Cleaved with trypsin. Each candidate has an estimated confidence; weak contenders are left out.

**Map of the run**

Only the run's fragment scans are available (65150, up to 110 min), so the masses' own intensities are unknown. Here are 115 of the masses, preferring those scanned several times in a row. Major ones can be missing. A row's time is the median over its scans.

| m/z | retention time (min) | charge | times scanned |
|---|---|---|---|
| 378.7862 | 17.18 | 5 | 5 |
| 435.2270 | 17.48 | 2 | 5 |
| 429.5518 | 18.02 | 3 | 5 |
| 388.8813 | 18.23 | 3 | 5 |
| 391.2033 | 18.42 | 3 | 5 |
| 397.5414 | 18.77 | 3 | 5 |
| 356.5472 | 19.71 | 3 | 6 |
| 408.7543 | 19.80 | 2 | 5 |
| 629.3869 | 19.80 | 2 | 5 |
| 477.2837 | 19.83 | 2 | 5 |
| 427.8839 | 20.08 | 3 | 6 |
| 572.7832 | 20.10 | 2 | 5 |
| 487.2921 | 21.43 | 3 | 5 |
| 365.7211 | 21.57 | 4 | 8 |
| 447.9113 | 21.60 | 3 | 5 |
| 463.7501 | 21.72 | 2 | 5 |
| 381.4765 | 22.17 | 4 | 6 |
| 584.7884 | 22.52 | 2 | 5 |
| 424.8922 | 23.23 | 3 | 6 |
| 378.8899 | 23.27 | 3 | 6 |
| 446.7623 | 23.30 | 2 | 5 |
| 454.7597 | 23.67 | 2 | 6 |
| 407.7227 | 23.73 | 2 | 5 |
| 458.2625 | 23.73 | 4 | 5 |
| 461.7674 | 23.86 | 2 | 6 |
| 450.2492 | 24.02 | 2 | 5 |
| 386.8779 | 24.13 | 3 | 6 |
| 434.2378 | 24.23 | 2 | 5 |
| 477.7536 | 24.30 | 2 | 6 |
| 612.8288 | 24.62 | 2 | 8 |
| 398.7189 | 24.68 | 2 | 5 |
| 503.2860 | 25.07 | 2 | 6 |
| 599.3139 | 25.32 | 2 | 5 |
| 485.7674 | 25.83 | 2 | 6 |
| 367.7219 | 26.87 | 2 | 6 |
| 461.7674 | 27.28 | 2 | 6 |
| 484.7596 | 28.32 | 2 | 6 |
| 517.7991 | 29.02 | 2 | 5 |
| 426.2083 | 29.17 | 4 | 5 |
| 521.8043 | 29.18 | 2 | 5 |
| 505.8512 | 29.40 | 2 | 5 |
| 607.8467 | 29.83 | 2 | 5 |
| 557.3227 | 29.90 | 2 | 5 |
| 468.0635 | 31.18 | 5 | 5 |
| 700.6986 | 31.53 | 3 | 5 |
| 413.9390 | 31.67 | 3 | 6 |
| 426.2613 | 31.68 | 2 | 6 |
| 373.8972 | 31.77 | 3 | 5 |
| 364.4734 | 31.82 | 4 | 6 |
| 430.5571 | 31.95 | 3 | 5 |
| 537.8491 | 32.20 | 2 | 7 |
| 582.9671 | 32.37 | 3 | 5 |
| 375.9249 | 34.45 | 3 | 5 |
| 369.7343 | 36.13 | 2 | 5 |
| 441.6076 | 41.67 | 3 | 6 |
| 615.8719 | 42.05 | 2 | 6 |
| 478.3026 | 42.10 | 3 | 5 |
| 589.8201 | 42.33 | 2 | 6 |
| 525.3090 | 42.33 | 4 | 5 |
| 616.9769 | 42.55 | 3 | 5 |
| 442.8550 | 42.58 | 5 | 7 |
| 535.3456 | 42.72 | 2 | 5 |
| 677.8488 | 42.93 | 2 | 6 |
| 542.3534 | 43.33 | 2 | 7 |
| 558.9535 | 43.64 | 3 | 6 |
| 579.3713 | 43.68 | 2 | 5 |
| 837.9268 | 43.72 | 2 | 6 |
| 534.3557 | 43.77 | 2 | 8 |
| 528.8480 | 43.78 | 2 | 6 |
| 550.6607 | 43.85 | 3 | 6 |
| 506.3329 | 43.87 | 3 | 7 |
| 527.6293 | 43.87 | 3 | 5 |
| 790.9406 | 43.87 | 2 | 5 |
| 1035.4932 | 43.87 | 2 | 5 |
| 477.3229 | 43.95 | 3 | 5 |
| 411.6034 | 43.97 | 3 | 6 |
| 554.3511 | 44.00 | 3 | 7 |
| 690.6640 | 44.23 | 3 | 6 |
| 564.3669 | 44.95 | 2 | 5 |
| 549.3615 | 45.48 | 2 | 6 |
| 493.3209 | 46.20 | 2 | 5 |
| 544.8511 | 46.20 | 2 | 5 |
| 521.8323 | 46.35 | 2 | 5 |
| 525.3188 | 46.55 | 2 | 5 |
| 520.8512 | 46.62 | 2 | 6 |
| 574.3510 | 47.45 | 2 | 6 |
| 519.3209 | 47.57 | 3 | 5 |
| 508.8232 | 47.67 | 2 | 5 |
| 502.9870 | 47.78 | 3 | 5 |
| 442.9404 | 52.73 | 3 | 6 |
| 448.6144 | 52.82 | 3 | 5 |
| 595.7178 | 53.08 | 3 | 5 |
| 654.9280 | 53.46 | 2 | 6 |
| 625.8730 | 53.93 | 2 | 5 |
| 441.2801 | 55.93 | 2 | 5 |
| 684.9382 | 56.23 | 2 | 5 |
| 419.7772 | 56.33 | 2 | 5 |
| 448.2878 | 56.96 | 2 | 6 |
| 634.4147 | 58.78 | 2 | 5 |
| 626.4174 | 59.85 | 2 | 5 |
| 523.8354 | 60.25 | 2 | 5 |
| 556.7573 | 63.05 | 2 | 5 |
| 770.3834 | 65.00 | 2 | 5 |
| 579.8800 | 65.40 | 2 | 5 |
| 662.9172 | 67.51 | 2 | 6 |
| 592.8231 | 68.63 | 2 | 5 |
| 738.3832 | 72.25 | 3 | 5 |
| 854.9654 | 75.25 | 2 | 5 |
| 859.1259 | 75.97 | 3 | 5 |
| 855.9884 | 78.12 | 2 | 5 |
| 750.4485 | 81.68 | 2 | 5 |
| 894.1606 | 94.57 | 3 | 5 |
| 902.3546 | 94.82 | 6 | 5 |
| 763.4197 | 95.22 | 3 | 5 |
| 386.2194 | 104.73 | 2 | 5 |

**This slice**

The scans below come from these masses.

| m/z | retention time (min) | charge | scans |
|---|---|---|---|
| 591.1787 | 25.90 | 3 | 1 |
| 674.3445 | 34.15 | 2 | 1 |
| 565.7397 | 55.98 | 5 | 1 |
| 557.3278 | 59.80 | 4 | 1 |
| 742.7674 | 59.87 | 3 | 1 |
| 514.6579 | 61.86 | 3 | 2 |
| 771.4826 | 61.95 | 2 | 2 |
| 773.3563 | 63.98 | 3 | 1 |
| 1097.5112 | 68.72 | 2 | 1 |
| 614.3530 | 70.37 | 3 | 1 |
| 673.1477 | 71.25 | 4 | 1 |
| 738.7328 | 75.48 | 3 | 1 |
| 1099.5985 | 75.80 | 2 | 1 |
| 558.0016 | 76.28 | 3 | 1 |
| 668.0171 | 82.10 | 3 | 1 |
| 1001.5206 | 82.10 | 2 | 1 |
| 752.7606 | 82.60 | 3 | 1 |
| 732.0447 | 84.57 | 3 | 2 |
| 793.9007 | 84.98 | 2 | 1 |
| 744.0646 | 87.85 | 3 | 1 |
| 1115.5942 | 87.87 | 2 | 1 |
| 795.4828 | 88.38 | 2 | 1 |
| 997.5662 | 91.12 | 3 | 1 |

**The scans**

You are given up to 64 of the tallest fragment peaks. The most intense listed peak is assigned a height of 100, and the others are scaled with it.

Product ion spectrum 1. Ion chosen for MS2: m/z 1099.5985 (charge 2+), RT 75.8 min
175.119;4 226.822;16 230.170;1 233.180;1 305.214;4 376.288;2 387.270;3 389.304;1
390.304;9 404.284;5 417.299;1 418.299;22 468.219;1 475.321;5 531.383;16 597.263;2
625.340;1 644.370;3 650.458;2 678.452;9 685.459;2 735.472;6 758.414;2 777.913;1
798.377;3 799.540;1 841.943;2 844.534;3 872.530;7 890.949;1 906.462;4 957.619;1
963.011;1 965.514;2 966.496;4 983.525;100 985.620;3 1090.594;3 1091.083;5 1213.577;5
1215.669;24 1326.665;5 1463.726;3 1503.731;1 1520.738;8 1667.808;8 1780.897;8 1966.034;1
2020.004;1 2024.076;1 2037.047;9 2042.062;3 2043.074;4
Ranked matches:
#1 [TMTpro]-ILFGHLDDPQNQELVR (prob. 0.99)
Ions assigned: 175.119 = y1; 305.214 = tag ion; 387.270 = y3; 390.304 = a1; 418.299 = b1; 468.219 = PQNQ internal; 531.383 = b2; 597.263 = PQNQE internal; 644.370 = y5; 650.458 = a3; 678.452 = b3; 735.472 = b4; 758.414 = y6; 777.913 = b11^2+; 841.943 = b12^2+; 844.534 = a5; 872.530 = b5; 890.949 = y15^2+; 906.462 = b13^2+; 957.619 = a6; 963.011 = b14^2+; 965.514 = y8-18; 966.496 = y8-17; 983.525 = y8; 985.620 = b6; 1090.594 = precursor-18^2+; 1091.083 = precursor-17^2+; 1213.577 = y10; 1215.669 = b8; 1326.665 = y11; 1463.726 = y12; 1503.731 = y13-17; 1520.738 = y13; 1667.808 = y14; 1780.897 = y15; 2024.076 = b15

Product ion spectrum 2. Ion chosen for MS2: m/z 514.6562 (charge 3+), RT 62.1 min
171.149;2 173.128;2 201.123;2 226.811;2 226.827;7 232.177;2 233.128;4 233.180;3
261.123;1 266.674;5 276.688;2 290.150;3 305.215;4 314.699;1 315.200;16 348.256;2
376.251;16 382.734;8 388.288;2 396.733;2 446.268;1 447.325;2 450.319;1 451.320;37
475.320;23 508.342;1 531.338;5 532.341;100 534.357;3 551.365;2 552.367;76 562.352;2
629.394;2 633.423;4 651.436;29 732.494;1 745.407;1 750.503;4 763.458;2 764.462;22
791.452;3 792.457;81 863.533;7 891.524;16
Ranked matches:
#1 [TMTpro]-AVGPYVVTK[TMTpro] (prob. 0.99)
Ions assigned: 173.128 = VT-28 internal; 201.123 = VT internal; 233.128 = PY-28 internal; 261.123 = PY internal; 276.688 = y2^2+; 305.215 = tag ion; 348.256 = a1; 376.251 = b1; 447.325 = a2; 451.320 = y1; 475.320 = b2; 532.341 = b3; 534.357 = y2-18; 552.367 = y2; 629.394 = b4; 633.423 = y3-18; 651.436 = y3; 732.494 = y4-18; 750.503 = y4; 764.462 = a5; 792.457 = b5; 863.533 = a6; 891.524 = b6

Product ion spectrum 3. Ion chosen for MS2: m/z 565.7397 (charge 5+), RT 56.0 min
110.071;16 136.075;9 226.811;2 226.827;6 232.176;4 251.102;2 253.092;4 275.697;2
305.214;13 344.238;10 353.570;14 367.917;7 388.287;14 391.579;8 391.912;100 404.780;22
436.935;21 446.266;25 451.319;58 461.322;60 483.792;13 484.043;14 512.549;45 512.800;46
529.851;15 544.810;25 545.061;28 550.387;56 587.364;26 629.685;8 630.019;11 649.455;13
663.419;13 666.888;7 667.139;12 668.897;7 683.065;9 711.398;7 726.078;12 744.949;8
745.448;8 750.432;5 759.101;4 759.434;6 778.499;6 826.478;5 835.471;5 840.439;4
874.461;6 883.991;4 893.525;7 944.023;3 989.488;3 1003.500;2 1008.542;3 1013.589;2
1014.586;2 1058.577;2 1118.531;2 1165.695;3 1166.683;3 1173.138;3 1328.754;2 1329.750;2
Ranked matches:
#1 [TMTpro]-AK[TMTpro]LHDYYK[TMTpro]DEVVK[TMTpro] (prob. 0.99)
Ions assigned: 110.071 = immonium H; 136.075 = immonium Y; 253.092 = HD internal; 275.697 = y2^2+; 305.214 = tag ion; 353.570 = b4^3+; 391.912 = b5^3+; 404.780 = b2^2+; 446.266 = b6^3+; 451.319 = y1; 461.322 = b3^2+; 529.851 = b4^2+; 550.387 = y2; 587.364 = b5^2+; 649.455 = y3; 663.419 = y6^2+; 668.897 = b6^2+; 683.065 = b9^3+; 711.398 = YK[TMTpro]D internal; 726.078 = b10^3+; 744.949 = y7^2+; 745.448 = y7^2+ isotope; 750.432 = b7^2+; 759.101 = b11^3+; 759.434 = YYK[TMTpro] internal; 778.499 = y4; 826.478 = y8^2+; 840.439 = YK[TMTpro]DE internal; 874.461 = DYYK[TMTpro] internal; 883.991 = y9^2+; 893.525 = y5

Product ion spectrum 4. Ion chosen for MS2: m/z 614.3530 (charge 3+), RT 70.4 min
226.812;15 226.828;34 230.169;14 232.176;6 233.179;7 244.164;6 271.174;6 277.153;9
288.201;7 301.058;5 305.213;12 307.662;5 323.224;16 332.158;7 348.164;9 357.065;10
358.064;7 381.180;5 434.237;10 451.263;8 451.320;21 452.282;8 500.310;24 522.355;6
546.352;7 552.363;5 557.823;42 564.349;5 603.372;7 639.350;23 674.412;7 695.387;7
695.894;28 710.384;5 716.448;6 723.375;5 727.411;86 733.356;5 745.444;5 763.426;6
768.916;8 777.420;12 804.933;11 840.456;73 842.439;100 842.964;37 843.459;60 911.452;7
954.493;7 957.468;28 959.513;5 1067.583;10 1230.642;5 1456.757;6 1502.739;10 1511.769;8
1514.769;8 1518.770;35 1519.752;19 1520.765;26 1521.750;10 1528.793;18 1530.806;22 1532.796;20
Ranked matches:
#1 [TMTpro]-FK[TMTpro]N[Deamidated]DYLYLR (prob. 0.99)
Ions assigned: 271.174 = y2-17; 288.201 = y2; 305.213 = tag ion; 434.237 = y3-17; 451.263 = y3; 452.282 = b1; 500.310 = b3^2+; 557.823 = b4^2+; 564.349 = y4; 639.350 = b5^2+; 695.387 = y8^2+; 695.894 = b6^2+; 710.384 = y5-17; 727.411 = y5; 768.916 = b7-17^2+; 777.420 = b7^2+; 842.439 = y6; 957.468 = y7

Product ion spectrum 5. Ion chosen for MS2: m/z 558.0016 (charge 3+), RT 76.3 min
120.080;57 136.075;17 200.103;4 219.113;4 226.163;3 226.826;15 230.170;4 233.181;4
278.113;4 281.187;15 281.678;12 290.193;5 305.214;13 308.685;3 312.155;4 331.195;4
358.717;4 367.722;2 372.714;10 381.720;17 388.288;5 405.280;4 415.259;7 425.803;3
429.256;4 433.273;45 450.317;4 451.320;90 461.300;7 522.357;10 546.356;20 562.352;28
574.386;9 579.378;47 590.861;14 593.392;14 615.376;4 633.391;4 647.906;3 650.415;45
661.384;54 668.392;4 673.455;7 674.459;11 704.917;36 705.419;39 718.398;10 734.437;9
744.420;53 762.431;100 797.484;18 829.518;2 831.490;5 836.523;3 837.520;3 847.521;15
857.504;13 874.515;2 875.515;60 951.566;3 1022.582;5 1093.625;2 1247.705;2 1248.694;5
Ranked matches:
#1 [TMTpro]-QLDTLFAQK[TMTpro] (prob. 0.99)
Ions assigned: 120.080 = immonium F; 200.103 = AQ internal; 219.113 = FA internal; 226.163 = y1^2+; 281.678 = y2-17^2+; 290.193 = y2^2+; 305.214 = tag ion; 405.280 = a1; 433.273 = b1; 451.320 = y1; 546.356 = b2; 562.352 = y2-17; 579.378 = y2; 633.391 = a3; 650.415 = y3; 661.384 = b3; 734.437 = a4; 744.420 = b4-18; 762.431 = b4; 797.484 = y4; 847.521 = a5; 857.504 = b5-18; 875.515 = b5; 1022.582 = b6; 1093.625 = b7

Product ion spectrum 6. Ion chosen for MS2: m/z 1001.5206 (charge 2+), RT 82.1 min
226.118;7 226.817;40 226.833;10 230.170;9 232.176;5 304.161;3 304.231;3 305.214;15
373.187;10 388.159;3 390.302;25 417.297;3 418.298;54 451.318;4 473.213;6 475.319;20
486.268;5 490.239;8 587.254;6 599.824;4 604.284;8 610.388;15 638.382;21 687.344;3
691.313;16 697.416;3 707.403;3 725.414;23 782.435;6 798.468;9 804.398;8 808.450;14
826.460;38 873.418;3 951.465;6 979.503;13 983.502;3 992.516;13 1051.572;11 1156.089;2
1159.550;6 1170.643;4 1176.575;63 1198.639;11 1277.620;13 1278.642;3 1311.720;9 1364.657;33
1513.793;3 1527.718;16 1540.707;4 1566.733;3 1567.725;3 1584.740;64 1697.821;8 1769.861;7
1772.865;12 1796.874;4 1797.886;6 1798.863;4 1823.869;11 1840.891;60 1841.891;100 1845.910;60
Ranked matches:
#1 [TMTpro]-LGYSTPQFISNWER (prob. 0.99)
Ions assigned: 226.118 = PQ internal; 304.161 = y2; 305.214 = tag ion; 373.187 = PQF internal; 388.159 = SNW internal; 390.302 = a1; 418.298 = b1; 473.213 = y3-17; 475.319 = b2; 486.268 = PQFI internal; 490.239 = y3; 587.254 = y4-17; 604.284 = y4; 610.388 = a3; 638.382 = b3; 687.344 = PQFISN internal; 691.313 = y5; 697.416 = a4; 707.403 = b4-18; 725.414 = b4; 798.468 = a5; 804.398 = y6; 808.450 = b5-18; 826.460 = b5; 951.465 = y7; 992.516 = precursor-18^2+; 1051.572 = b7; 1159.550 = y9-17; 1170.643 = a8; 1176.575 = y9; 1198.639 = b8; 1277.620 = y10; 1311.720 = b9; 1364.657 = y11; 1527.718 = y12; 1566.733 = y13-18; 1567.725 = y13-17; 1584.740 = y13

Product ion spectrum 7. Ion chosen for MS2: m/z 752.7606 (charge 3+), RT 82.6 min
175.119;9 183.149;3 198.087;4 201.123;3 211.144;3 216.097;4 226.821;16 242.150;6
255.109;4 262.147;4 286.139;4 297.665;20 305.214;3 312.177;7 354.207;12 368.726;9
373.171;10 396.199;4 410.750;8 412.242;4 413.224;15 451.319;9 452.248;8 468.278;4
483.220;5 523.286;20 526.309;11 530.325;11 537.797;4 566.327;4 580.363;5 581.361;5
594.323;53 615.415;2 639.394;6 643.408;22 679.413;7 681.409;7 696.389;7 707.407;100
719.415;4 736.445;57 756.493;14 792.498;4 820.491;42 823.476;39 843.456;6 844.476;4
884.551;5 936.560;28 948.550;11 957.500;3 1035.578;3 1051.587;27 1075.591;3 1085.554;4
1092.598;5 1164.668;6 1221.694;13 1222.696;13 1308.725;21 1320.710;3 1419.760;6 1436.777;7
Ranked matches:
#1 [TMTpro]-M[Oxidation]AALIQSGLDLSPIITHR (prob. 0.99)
Ions assigned: 175.119 = y1; 183.149 = PI-28 internal; 198.087 = QS-18 internal; 201.123 = LS internal; 211.144 = PI internal; 216.097 = QS internal; 242.150 = IQ internal; 286.139 = GLD internal; 305.214 = tag ion; 312.177 = y2; 368.726 = y6^2+; 373.171 = SGLD internal; 396.199 = y3-17; 412.242 = y7^2+; 413.224 = y3; 452.248 = b1; 523.286 = b2; 526.309 = y4; 530.325 = b3-64; 566.327 = a3; 594.323 = b3; 639.394 = y5; 643.408 = b4-64; 679.413 = a4; 707.407 = b4; 719.415 = y6-17; 736.445 = y6; 756.493 = b5-64; 792.498 = a5; 820.491 = b5; 823.476 = y7; 884.551 = b6-64; 936.560 = y8; 948.550 = b6; 1035.578 = b7; 1051.587 = y9; 1092.598 = b8; 1164.668 = y10; 1221.694 = y11; 1222.696 = y11 isotope; 1308.725 = y12; 1320.710 = b10; 1419.760 = y13-17; 1436.777 = y13

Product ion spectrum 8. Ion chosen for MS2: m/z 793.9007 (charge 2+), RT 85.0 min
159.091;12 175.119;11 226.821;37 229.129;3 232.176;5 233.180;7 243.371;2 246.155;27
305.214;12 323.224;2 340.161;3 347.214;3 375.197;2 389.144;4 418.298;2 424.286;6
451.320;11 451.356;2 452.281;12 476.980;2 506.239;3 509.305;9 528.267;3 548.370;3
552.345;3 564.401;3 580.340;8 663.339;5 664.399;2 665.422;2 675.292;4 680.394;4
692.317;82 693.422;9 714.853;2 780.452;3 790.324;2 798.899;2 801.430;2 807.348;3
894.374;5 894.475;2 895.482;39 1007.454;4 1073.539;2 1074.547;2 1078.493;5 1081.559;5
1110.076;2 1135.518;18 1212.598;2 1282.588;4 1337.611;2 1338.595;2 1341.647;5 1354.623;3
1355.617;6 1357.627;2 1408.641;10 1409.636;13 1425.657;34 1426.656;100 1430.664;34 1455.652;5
Ranked matches:
#1 [TMTpro]-FGAISDWMEAR (prob. 0.99)
Ions assigned: 159.091 = immonium W; 175.119 = y1; 229.129 = y2-17; 246.155 = y2; 305.214 = tag ion; 375.197 = y3; 389.144 = SDW internal; 424.286 = a1; 452.281 = b1; 506.239 = y4; 509.305 = b2; 552.345 = a3; 580.340 = b3; 675.292 = y5-17; 692.317 = y5; 693.422 = b4; 780.452 = b5; 790.324 = y6-17; 807.348 = y6; 894.374 = y7; 895.482 = b6; 1007.454 = y8; 1078.493 = y9; 1081.559 = b7; 1135.518 = y10; 1212.598 = b8; 1341.647 = b9

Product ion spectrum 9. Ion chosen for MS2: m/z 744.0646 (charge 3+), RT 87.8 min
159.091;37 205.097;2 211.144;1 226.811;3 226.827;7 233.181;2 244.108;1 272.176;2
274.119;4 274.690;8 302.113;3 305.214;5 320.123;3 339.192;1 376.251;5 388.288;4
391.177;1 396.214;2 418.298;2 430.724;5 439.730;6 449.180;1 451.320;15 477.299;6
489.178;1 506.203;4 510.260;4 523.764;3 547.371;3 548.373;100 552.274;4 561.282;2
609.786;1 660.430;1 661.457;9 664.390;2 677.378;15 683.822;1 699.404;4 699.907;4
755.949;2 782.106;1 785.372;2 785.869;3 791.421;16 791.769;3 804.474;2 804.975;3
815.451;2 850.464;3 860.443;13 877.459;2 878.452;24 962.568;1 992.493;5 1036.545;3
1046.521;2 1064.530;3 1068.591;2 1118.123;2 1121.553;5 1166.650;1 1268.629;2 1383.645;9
Ranked matches:
#1 [TMTpro]-ATAENSWGFDWLPK[TMTpro] (prob. 0.99)
Ions assigned: 159.091 = immonium W; 205.097 = GF internal; 211.144 = LP internal; 244.108 = WG internal; 274.119 = SW internal; 274.690 = y2^2+; 302.113 = DW internal; 305.214 = tag ion; 320.123 = GFD internal; 376.251 = b1; 391.177 = WGF internal; 449.180 = FDW internal; 451.320 = y1; 477.299 = b2; 506.203 = WGFD internal; 548.373 = y2; 661.457 = y3; 677.378 = b4; 791.421 = b5; 850.464 = a6; 860.443 = b6-18; 878.452 = b6; 962.568 = y5; 1046.521 = b7-18; 1064.530 = b7; 1121.553 = b8; 1166.650 = y7; 1268.629 = b9; 1383.645 = b10

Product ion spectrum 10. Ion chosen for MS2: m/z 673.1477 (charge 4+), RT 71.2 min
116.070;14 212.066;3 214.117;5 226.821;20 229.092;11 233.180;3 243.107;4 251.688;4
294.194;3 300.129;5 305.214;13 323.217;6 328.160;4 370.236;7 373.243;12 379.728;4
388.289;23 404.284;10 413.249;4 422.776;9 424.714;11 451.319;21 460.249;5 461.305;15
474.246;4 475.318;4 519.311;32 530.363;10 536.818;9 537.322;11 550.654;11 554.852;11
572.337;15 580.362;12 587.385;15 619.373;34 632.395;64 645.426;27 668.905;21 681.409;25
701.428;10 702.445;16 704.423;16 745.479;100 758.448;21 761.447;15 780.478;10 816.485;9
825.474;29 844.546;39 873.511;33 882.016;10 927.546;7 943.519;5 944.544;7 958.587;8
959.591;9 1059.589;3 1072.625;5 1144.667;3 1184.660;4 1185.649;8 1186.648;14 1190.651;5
Ranked matches:
#1 [TMTpro]-GLSNK[TMTpro]EVANQLFVTEK[TMTpro] (prob. 0.99)
Ions assigned: 305.214 = tag ion; 451.319 = y1; 475.318 = b2; 554.852 = b5^2+; 580.362 = y2; 619.373 = b6^2+; 668.905 = b7^2+; 681.409 = y3; 704.423 = b8^2+; 761.447 = b9^2+; 780.478 = y4; 825.474 = b10^2+; 873.511 = b11-17^2+; 882.016 = b11^2+; 927.546 = y5

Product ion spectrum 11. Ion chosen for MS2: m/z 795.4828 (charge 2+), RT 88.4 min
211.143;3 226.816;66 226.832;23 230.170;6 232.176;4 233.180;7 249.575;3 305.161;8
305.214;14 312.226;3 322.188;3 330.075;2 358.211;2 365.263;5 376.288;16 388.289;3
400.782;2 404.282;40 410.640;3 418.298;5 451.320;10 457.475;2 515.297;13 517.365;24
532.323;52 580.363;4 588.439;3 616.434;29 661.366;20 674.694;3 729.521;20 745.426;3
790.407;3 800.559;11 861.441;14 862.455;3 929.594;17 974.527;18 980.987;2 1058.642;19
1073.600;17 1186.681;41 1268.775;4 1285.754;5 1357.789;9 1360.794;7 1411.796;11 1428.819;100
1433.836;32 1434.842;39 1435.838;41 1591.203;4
Ranked matches:
#1 [TMTpro]-VLVLAEEPIFR (prob. 0.99)
Ions assigned: 211.143 = PI internal; 305.161 = y2-17; 305.214 = tag ion; 322.188 = y2; 358.211 = PIF internal; 376.288 = a1; 404.282 = b1; 515.297 = y4-17; 517.365 = b2; 532.323 = y4; 588.439 = a3; 616.434 = b3; 661.366 = y5; 729.521 = b4; 790.407 = y6; 800.559 = b5; 861.441 = y7; 929.594 = b6; 974.527 = y8; 1058.642 = b7; 1073.600 = y9; 1186.681 = y10; 1268.775 = b9

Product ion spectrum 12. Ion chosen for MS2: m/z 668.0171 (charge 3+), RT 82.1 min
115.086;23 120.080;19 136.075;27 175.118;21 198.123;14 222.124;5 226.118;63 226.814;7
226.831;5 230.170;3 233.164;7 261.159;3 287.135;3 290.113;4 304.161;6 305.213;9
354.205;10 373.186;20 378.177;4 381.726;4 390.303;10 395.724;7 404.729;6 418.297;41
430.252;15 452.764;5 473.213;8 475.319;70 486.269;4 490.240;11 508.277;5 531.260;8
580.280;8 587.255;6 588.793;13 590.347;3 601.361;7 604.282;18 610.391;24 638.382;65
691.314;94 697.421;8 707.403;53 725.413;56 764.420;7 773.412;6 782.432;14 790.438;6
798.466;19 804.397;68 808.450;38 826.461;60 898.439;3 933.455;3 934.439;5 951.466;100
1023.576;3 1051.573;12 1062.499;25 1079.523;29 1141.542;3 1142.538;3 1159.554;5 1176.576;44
The same neutral mass as scan 6, in a different charge state and at about the same time. The peaks in common include scan 6's b7, y2, y3, y4, y5, y6, y7 and y9.
Ranked matches:
#1 [TMTpro]-LGYSTPQFISNWER (prob. 0.99)
Ions assigned: 120.080 = immonium F; 136.075 = immonium Y; 175.118 = y1; 198.123 = PQ-28 internal; 226.118 = PQ internal; 233.164 = FI-28 internal; 261.159 = FI internal; 287.135 = y2-17; 304.161 = y2; 305.213 = tag ion; 373.186 = PQF internal; 390.303 = a1; 418.297 = b1; 473.213 = y3-17; 475.319 = b2; 486.269 = PQFI internal; 490.240 = y3; 531.260 = y8-18^2+; 580.280 = y9-17^2+; 587.255 = y4-17; 588.793 = y9^2+; 604.282 = y4; 610.391 = a3; 638.382 = b3; 691.314 = y5; 697.421 = a4; 707.403 = b4-18; 725.413 = b4; 798.466 = a5; 804.397 = y6; 808.450 = b5-18; 826.461 = b5; 933.455 = y7-18; 934.439 = y7-17; 951.466 = y7; 1023.576 = a7; 1051.573 = b7; 1062.499 = y8-17; 1079.523 = y8; 1159.554 = y9-17; 1176.576 = y9

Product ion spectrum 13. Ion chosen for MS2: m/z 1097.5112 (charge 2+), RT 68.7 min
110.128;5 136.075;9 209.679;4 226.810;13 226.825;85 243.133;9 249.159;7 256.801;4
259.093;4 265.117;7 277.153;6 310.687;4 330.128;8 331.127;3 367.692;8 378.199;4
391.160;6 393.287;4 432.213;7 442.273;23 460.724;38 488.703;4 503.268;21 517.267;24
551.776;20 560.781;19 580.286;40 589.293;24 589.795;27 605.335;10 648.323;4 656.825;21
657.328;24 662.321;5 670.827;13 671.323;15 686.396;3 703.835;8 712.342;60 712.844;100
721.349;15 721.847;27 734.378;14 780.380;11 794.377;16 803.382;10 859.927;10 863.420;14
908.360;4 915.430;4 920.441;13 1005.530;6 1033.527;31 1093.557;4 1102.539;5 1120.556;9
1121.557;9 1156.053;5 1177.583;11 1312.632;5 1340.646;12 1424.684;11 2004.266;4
Ranked matches:
#1 [TMTpro]-HYEEGLSGYTYLEEAE (prob. 0.99)
Ions assigned: 136.075 = immonium Y; 330.128 = y3-18; 378.199 = TYL internal; 442.273 = b1; 580.286 = b8-18^2+; 589.293 = b8^2+; 589.795 = b8^2+ isotope; 605.335 = b2; 670.827 = b9^2+; 671.323 = b9^2+ isotope; 712.342 = b10-18^2+; 712.844 = b10-18^2+ isotope; 721.349 = b10^2+; 734.378 = b3; 863.420 = b4; 920.441 = b5; 1005.530 = a6; 1033.527 = b6; 1102.539 = b7-18; 1120.556 = b7; 1121.557 = b7 isotope; 1177.583 = b8; 1340.646 = b9

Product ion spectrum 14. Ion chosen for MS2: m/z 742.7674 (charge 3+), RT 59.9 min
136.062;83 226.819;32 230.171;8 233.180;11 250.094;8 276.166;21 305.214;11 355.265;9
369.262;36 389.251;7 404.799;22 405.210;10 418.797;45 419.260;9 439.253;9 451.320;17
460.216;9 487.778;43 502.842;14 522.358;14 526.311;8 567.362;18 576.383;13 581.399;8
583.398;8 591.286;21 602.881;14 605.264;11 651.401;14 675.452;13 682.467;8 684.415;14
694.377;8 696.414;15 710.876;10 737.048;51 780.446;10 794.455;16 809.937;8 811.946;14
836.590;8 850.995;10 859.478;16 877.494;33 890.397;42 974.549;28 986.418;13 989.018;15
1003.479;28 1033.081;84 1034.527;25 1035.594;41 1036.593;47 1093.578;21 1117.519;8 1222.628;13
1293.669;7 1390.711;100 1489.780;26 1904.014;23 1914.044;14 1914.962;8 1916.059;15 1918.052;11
Ranked matches:
#1 [TMTpro]-K[TMTpro]VPAEAYYGIHTLR (prob. 0.99)
Ions assigned: 305.214 = tag ion; 369.262 = b1^2+; 389.251 = y3; 418.797 = b2^2+; 502.842 = b4^2+; 526.311 = y4; 567.362 = b5^2+; 602.881 = b6^2+; 684.415 = b7^2+; 696.414 = y6; 794.455 = b9^2+; 836.590 = b2; 850.995 = b10^2+; 859.478 = y7; 1093.578 = y9; 1222.628 = y10; 1293.669 = y11; 1390.711 = y12; 1489.780 = y13

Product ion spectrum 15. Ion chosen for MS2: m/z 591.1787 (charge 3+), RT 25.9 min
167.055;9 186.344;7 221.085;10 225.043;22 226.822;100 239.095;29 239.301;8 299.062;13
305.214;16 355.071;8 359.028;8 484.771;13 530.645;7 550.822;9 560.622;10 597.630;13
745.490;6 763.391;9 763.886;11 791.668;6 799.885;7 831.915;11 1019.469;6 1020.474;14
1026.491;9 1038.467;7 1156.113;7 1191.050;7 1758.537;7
Ranked matches: no peptide assigned

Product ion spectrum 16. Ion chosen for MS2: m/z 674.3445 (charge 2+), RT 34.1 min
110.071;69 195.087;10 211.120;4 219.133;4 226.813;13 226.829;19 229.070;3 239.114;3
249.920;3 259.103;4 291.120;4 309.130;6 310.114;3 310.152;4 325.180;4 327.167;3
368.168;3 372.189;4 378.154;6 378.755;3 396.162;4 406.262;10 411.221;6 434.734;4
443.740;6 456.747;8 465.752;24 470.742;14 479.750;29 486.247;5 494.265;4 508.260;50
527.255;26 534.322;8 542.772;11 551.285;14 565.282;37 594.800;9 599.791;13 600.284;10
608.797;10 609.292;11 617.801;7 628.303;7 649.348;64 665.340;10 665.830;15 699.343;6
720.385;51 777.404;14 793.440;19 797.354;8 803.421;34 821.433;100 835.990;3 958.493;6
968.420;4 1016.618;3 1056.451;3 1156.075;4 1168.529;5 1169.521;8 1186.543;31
Ranked matches:
#1 [TMTpro]-TQDATHGNSL (prob. 0.99)
Ions assigned: 110.071 = immonium H; 195.087 = HG internal; 211.120 = TH-28 internal; 219.133 = y2; 239.114 = TH internal; 259.103 = GNS internal; 309.130 = HGN internal; 310.152 = ATH internal; 372.189 = y4-18; 396.162 = HGNS internal; 406.262 = b1; 470.742 = b6-18^2+; 479.750 = b6^2+; 508.260 = b7^2+; 527.255 = y5; 534.322 = b2; 565.282 = b8^2+; 599.791 = b9-18^2+; 600.284 = b9-17^2+; 608.797 = b9^2+; 628.303 = y6; 649.348 = b3; 665.340 = precursor-18^2+; 665.830 = precursor-17^2+; 699.343 = y7; 720.385 = b4; 793.440 = a5; 803.421 = b5-18; 821.433 = b5; 958.493 = b6

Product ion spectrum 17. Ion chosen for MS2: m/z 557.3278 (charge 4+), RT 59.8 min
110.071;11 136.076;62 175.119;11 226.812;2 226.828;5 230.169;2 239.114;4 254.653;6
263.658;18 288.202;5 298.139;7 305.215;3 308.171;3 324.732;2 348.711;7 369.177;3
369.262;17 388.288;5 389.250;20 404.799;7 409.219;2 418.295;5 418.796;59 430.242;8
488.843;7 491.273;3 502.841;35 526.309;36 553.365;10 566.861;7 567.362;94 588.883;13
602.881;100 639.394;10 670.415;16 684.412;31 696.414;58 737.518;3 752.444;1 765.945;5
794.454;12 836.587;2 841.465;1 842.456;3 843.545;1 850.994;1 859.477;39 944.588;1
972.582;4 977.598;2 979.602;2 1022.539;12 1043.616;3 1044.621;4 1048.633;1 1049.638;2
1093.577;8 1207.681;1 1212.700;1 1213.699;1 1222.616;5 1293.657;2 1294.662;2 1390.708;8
Same neutral mass as scan 14, in a different charge state and at about the same time. Shared peaks include that scan's y3, y4, y6, y7, y9, y10, y11 and y12.
Ranked matches:
#1 [TMTpro]-K[TMTpro]VPAEAYYGIHTLR (prob. 0.99)
Ions assigned: 110.071 = immonium H; 136.076 = immonium Y; 175.119 = y1; 239.114 = HT internal; 254.653 = y4-18^2+; 263.658 = y4^2+; 288.202 = y2; 298.139 = PAE internal; 305.215 = tag ion; 308.171 = GIH internal; 348.711 = y6^2+; 369.177 = PAEA internal; 369.262 = b1^2+; 389.250 = y3; 409.219 = GIHT internal; 418.796 = b2^2+; 430.242 = y7^2+; 502.841 = b4^2+; 526.309 = y4; 567.362 = b5^2+; 602.881 = b6^2+; 639.394 = y5; 684.412 = b7^2+; 696.414 = y6; 737.518 = b1; 765.945 = b8^2+; 794.454 = b9^2+; 836.587 = b2; 841.465 = y7-18; 842.456 = y7-17; 850.994 = b10^2+; 859.477 = y7; 1022.539 = y8; 1093.577 = y9; 1222.616 = y10; 1293.657 = y11; 1294.662 = y11 isotope; 1390.708 = y12

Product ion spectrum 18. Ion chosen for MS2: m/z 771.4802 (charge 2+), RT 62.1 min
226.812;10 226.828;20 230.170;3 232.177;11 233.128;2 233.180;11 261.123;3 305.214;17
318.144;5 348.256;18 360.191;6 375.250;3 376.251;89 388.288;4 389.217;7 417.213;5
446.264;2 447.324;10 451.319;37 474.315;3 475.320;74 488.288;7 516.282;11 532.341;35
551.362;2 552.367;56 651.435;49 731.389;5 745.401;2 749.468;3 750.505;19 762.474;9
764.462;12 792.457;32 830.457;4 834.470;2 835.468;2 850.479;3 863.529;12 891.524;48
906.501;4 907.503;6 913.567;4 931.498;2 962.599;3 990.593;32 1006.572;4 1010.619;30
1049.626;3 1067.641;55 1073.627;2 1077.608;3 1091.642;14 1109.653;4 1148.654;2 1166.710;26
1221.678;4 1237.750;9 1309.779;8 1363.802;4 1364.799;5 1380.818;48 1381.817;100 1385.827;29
The same neutral mass as scan 2, in a different charge state and at about the same time. The peaks in common include scan 2's b2, b3, b5, b6, y1, y2, y3 and y4.
Ranked matches:
#1 [TMTpro]-AVGPYVVTK[TMTpro] (prob. 0.99)
Ions assigned: 233.128 = PY-28 internal; 261.123 = PY internal; 305.214 = tag ion; 318.144 = GPY internal; 348.256 = a1; 360.191 = PYV internal; 376.251 = b1; 417.213 = VGPY internal; 447.324 = a2; 451.319 = y1; 475.320 = b2; 532.341 = b3; 552.367 = y2; 651.435 = y3; 750.505 = y4; 762.474 = precursor-18^2+; 764.462 = a5; 792.457 = b5; 863.529 = a6; 891.524 = b6; 913.567 = y5; 962.599 = a7; 990.593 = b7; 1010.619 = y6; 1049.626 = y7-18; 1067.641 = y7; 1073.627 = b8-18; 1091.642 = b8; 1166.710 = y8

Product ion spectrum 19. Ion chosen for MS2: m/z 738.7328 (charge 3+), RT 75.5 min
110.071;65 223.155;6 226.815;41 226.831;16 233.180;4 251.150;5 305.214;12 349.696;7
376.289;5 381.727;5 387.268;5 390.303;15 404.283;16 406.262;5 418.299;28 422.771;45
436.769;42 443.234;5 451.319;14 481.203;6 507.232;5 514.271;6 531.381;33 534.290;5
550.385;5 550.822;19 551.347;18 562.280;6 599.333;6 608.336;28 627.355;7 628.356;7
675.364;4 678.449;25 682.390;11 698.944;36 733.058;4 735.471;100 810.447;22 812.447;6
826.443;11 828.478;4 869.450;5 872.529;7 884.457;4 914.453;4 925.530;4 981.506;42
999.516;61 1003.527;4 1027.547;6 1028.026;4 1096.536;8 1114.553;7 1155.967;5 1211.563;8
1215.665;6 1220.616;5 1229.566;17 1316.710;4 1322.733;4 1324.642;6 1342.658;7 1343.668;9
Compared with scan 1, the neutral mass is about 15.99 Da heavier. Recurring here: that scan's b1, b2, b3, b4, b5, b8 and y3. Shifted by that mass, divided by the ion's charge: that scan's b13^2+ to 914.453, y8 to 999.516, y10 to 1229.566, y11 to 1342.658.
Ranked matches:
#1 [TMTpro]-ILFGHLDDP[Oxidation]QNQELVR (prob. 0.75)
Ions assigned: 110.071 = immonium H; 223.155 = HL-28 internal; 251.150 = HL internal; 305.214 = tag ion; 387.268 = y3; 390.303 = a1; 418.299 = b1; 436.769 = b5^2+; 481.203 = HLDD internal; 531.381 = b2; 550.822 = b7^2+; 599.333 = b8-18^2+; 608.336 = b8^2+; 678.449 = b3; 733.058 = precursor-17^3+; 735.471 = b4; 869.450 = y7-17; 872.529 = b5; 914.453 = b13^2+; 981.506 = y8-18; 999.516 = y8; 1096.536 = y9-18; 1114.553 = y9; 1211.563 = y10-18; 1215.665 = b8; 1229.566 = y10; 1324.642 = y11-18; 1342.658 = y11; 1343.668 = y11 isotope

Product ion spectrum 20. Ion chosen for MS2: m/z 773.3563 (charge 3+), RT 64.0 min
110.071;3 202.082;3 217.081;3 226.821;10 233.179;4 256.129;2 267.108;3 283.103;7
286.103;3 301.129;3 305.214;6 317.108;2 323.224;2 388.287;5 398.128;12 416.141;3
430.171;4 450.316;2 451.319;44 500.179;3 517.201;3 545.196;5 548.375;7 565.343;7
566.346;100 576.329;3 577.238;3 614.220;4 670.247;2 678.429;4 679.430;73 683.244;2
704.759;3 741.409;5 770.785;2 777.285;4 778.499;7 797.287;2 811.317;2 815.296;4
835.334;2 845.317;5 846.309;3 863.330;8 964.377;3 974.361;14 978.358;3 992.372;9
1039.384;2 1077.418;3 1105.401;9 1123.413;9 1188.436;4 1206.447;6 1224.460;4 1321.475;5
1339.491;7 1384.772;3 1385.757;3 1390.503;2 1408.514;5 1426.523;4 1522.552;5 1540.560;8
Ranked matches:
#1 EGNDFYHEMTDSNVIDK[TMTpro] (prob. 0.99)
Ions assigned: 110.071 = immonium H; 202.082 = SN internal; 217.081 = TD internal; 267.108 = HE internal; 283.103 = b3-18; 301.129 = YH internal; 305.214 = tag ion; 317.108 = DSN internal; 398.128 = b4-18; 416.141 = b4; 430.171 = YHE internal; 451.319 = y1; 545.196 = b5-18; 566.346 = y2; 577.238 = FYHE internal; 670.247 = b11^2+; 679.430 = y3; 704.759 = b12-18^2+; 770.785 = b13^2+; 778.499 = y4; 811.317 = b14-18^2+; 835.334 = a7; 845.317 = b7-18; 846.309 = b7-17; 863.330 = b7; 964.377 = a8; 974.361 = b8-18; 992.372 = b8; 1105.401 = b9-18; 1123.413 = b9; 1206.447 = b10-18; 1224.460 = b10; 1321.475 = b11-18; 1339.491 = b11; 1408.514 = b12-18; 1426.523 = b12; 1522.552 = b13-18; 1540.560 = b13

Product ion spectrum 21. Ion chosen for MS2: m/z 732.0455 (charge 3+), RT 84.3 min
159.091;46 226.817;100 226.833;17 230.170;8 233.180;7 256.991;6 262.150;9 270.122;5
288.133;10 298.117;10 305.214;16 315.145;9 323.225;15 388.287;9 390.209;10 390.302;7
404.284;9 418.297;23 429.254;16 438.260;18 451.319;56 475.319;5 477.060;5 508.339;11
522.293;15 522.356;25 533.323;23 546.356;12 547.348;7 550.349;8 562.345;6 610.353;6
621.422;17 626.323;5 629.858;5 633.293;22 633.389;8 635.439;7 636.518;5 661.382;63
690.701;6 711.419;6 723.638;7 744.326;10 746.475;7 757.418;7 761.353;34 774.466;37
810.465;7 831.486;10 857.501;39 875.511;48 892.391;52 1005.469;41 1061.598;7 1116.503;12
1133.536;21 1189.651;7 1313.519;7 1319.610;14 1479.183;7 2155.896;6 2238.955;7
Ranked matches:
#1 [TMTpro]-LDQLTWQLMQNEQSR (prob. 0.99)
Ions assigned: 159.091 = immonium W; 262.150 = y2; 270.122 = TW-18 internal; 288.133 = TW internal; 305.214 = tag ion; 315.145 = WQ internal; 390.209 = y3; 390.302 = a1; 418.297 = b1; 533.323 = b2; 633.293 = y5; 633.389 = a3; 661.382 = b3; 744.326 = y6-17; 746.475 = a4; 761.353 = y6; 774.466 = b4; 857.501 = b5-18; 875.511 = b5; 892.391 = y7; 1005.469 = y8; 1061.598 = b6; 1116.503 = y9-17; 1133.536 = y9; 1189.651 = b7; 1319.610 = y10

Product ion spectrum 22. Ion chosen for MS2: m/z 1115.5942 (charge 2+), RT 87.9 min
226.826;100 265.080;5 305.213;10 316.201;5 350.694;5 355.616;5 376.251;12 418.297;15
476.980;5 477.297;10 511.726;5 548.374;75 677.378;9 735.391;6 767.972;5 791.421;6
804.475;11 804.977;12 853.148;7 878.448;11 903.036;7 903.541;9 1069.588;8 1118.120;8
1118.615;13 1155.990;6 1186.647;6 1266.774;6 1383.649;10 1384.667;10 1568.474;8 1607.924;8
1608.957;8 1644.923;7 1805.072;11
Same neutral mass as scan 9, in a different charge state and at about the same time. Recurring here: scan 9's b1, b2, b4, b5, b6, b10 and y2.
Ranked matches:
#1 [TMTpro]-ATAENSWGFDWLPK[TMTpro] (prob. 0.99)
Ions assigned: 305.213 = tag ion; 376.251 = b1; 477.297 = b2; 548.374 = y2; 677.378 = b4; 791.421 = b5; 878.448 = b6; 1383.649 = b10

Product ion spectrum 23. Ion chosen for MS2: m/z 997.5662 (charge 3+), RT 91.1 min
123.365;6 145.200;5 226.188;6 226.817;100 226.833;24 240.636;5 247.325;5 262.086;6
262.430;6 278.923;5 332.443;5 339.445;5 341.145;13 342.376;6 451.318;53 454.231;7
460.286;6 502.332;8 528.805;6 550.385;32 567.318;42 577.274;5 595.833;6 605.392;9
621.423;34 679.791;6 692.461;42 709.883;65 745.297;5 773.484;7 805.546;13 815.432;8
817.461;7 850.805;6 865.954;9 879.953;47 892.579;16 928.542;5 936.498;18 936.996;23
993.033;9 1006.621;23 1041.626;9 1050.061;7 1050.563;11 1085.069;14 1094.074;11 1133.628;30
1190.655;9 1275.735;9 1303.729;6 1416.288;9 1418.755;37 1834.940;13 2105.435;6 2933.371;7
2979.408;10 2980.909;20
Ranked matches:
#1 [TMTpro]-REMLIADGIDPNELLNSLAAVK[TMTpro] (prob. 0.99)
Ions assigned: 341.145 = PNE internal; 451.318 = y1; 454.231 = PNEL internal; 550.385 = y2; 567.318 = b7^2+; 595.833 = b8^2+; 621.423 = y3; 692.461 = y4; 709.883 = b10^2+; 805.546 = y5; 815.432 = b12^2+; 817.461 = b4-17; 879.953 = b13^2+; 892.579 = y6; 936.498 = b14^2+; 936.996 = b14^2+ isotope; 993.033 = b15^2+; 1006.621 = y7; 1050.061 = b16^2+; 1050.563 = b16^2+ isotope; 1085.069 = b17-17^2+; 1133.628 = b7; 1190.655 = b8; 1275.735 = a9; 1303.729 = b9; 1418.755 = b10

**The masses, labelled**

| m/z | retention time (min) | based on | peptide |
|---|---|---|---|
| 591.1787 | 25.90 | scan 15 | unknown |
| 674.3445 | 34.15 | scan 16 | [TMTpro]-TQDATHGNSL |
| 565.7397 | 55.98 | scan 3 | [TMTpro]-AK[TMTpro]LHDYYK[TMTpro]DEVVK[TMTpro] |
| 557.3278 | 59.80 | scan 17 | [TMTpro]-K[TMTpro]VPAEAYYGIHTLR |
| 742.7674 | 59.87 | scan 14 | [TMTpro]-K[TMTpro]VPAEAYYGIHTLR |
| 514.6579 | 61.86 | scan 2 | [TMTpro]-AVGPYVVTK[TMTpro] |
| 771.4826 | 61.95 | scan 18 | [TMTpro]-AVGPYVVTK[TMTpro] |
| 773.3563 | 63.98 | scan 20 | EGNDFYHEMTDSNVIDK[TMTpro] |
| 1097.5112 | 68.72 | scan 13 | [TMTpro]-HYEEGLSGYTYLEEAE |
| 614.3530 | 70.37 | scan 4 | [TMTpro]-FK[TMTpro]N[Deamidated]DYLYLR |
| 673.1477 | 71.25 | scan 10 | [TMTpro]-GLSNK[TMTpro]EVANQLFVTEK[TMTpro] |
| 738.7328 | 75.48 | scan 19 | [TMTpro]-ILFGHLDDP[Oxidation]QNQELVR (uncertain) |
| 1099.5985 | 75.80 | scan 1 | [TMTpro]-ILFGHLDDPQNQELVR |
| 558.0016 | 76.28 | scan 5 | [TMTpro]-QLDTLFAQK[TMTpro] |
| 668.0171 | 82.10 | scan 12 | [TMTpro]-LGYSTPQFISNWER |
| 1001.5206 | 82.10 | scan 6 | [TMTpro]-LGYSTPQFISNWER |
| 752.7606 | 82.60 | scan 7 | [TMTpro]-M[Oxidation]AALIQSGLDLSPIITHR |
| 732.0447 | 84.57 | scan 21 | [TMTpro]-LDQLTWQLMQNEQSR |
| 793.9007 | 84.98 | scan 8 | [TMTpro]-FGAISDWMEAR |
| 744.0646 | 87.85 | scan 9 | [TMTpro]-ATAENSWGFDWLPK[TMTpro] |
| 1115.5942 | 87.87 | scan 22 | [TMTpro]-ATAENSWGFDWLPK[TMTpro] |
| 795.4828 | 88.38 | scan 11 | [TMTpro]-VLVLAEEPIFR |
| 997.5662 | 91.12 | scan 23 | [TMTpro]-REMLIADGIDPNELLNSLAAVK[TMTpro] |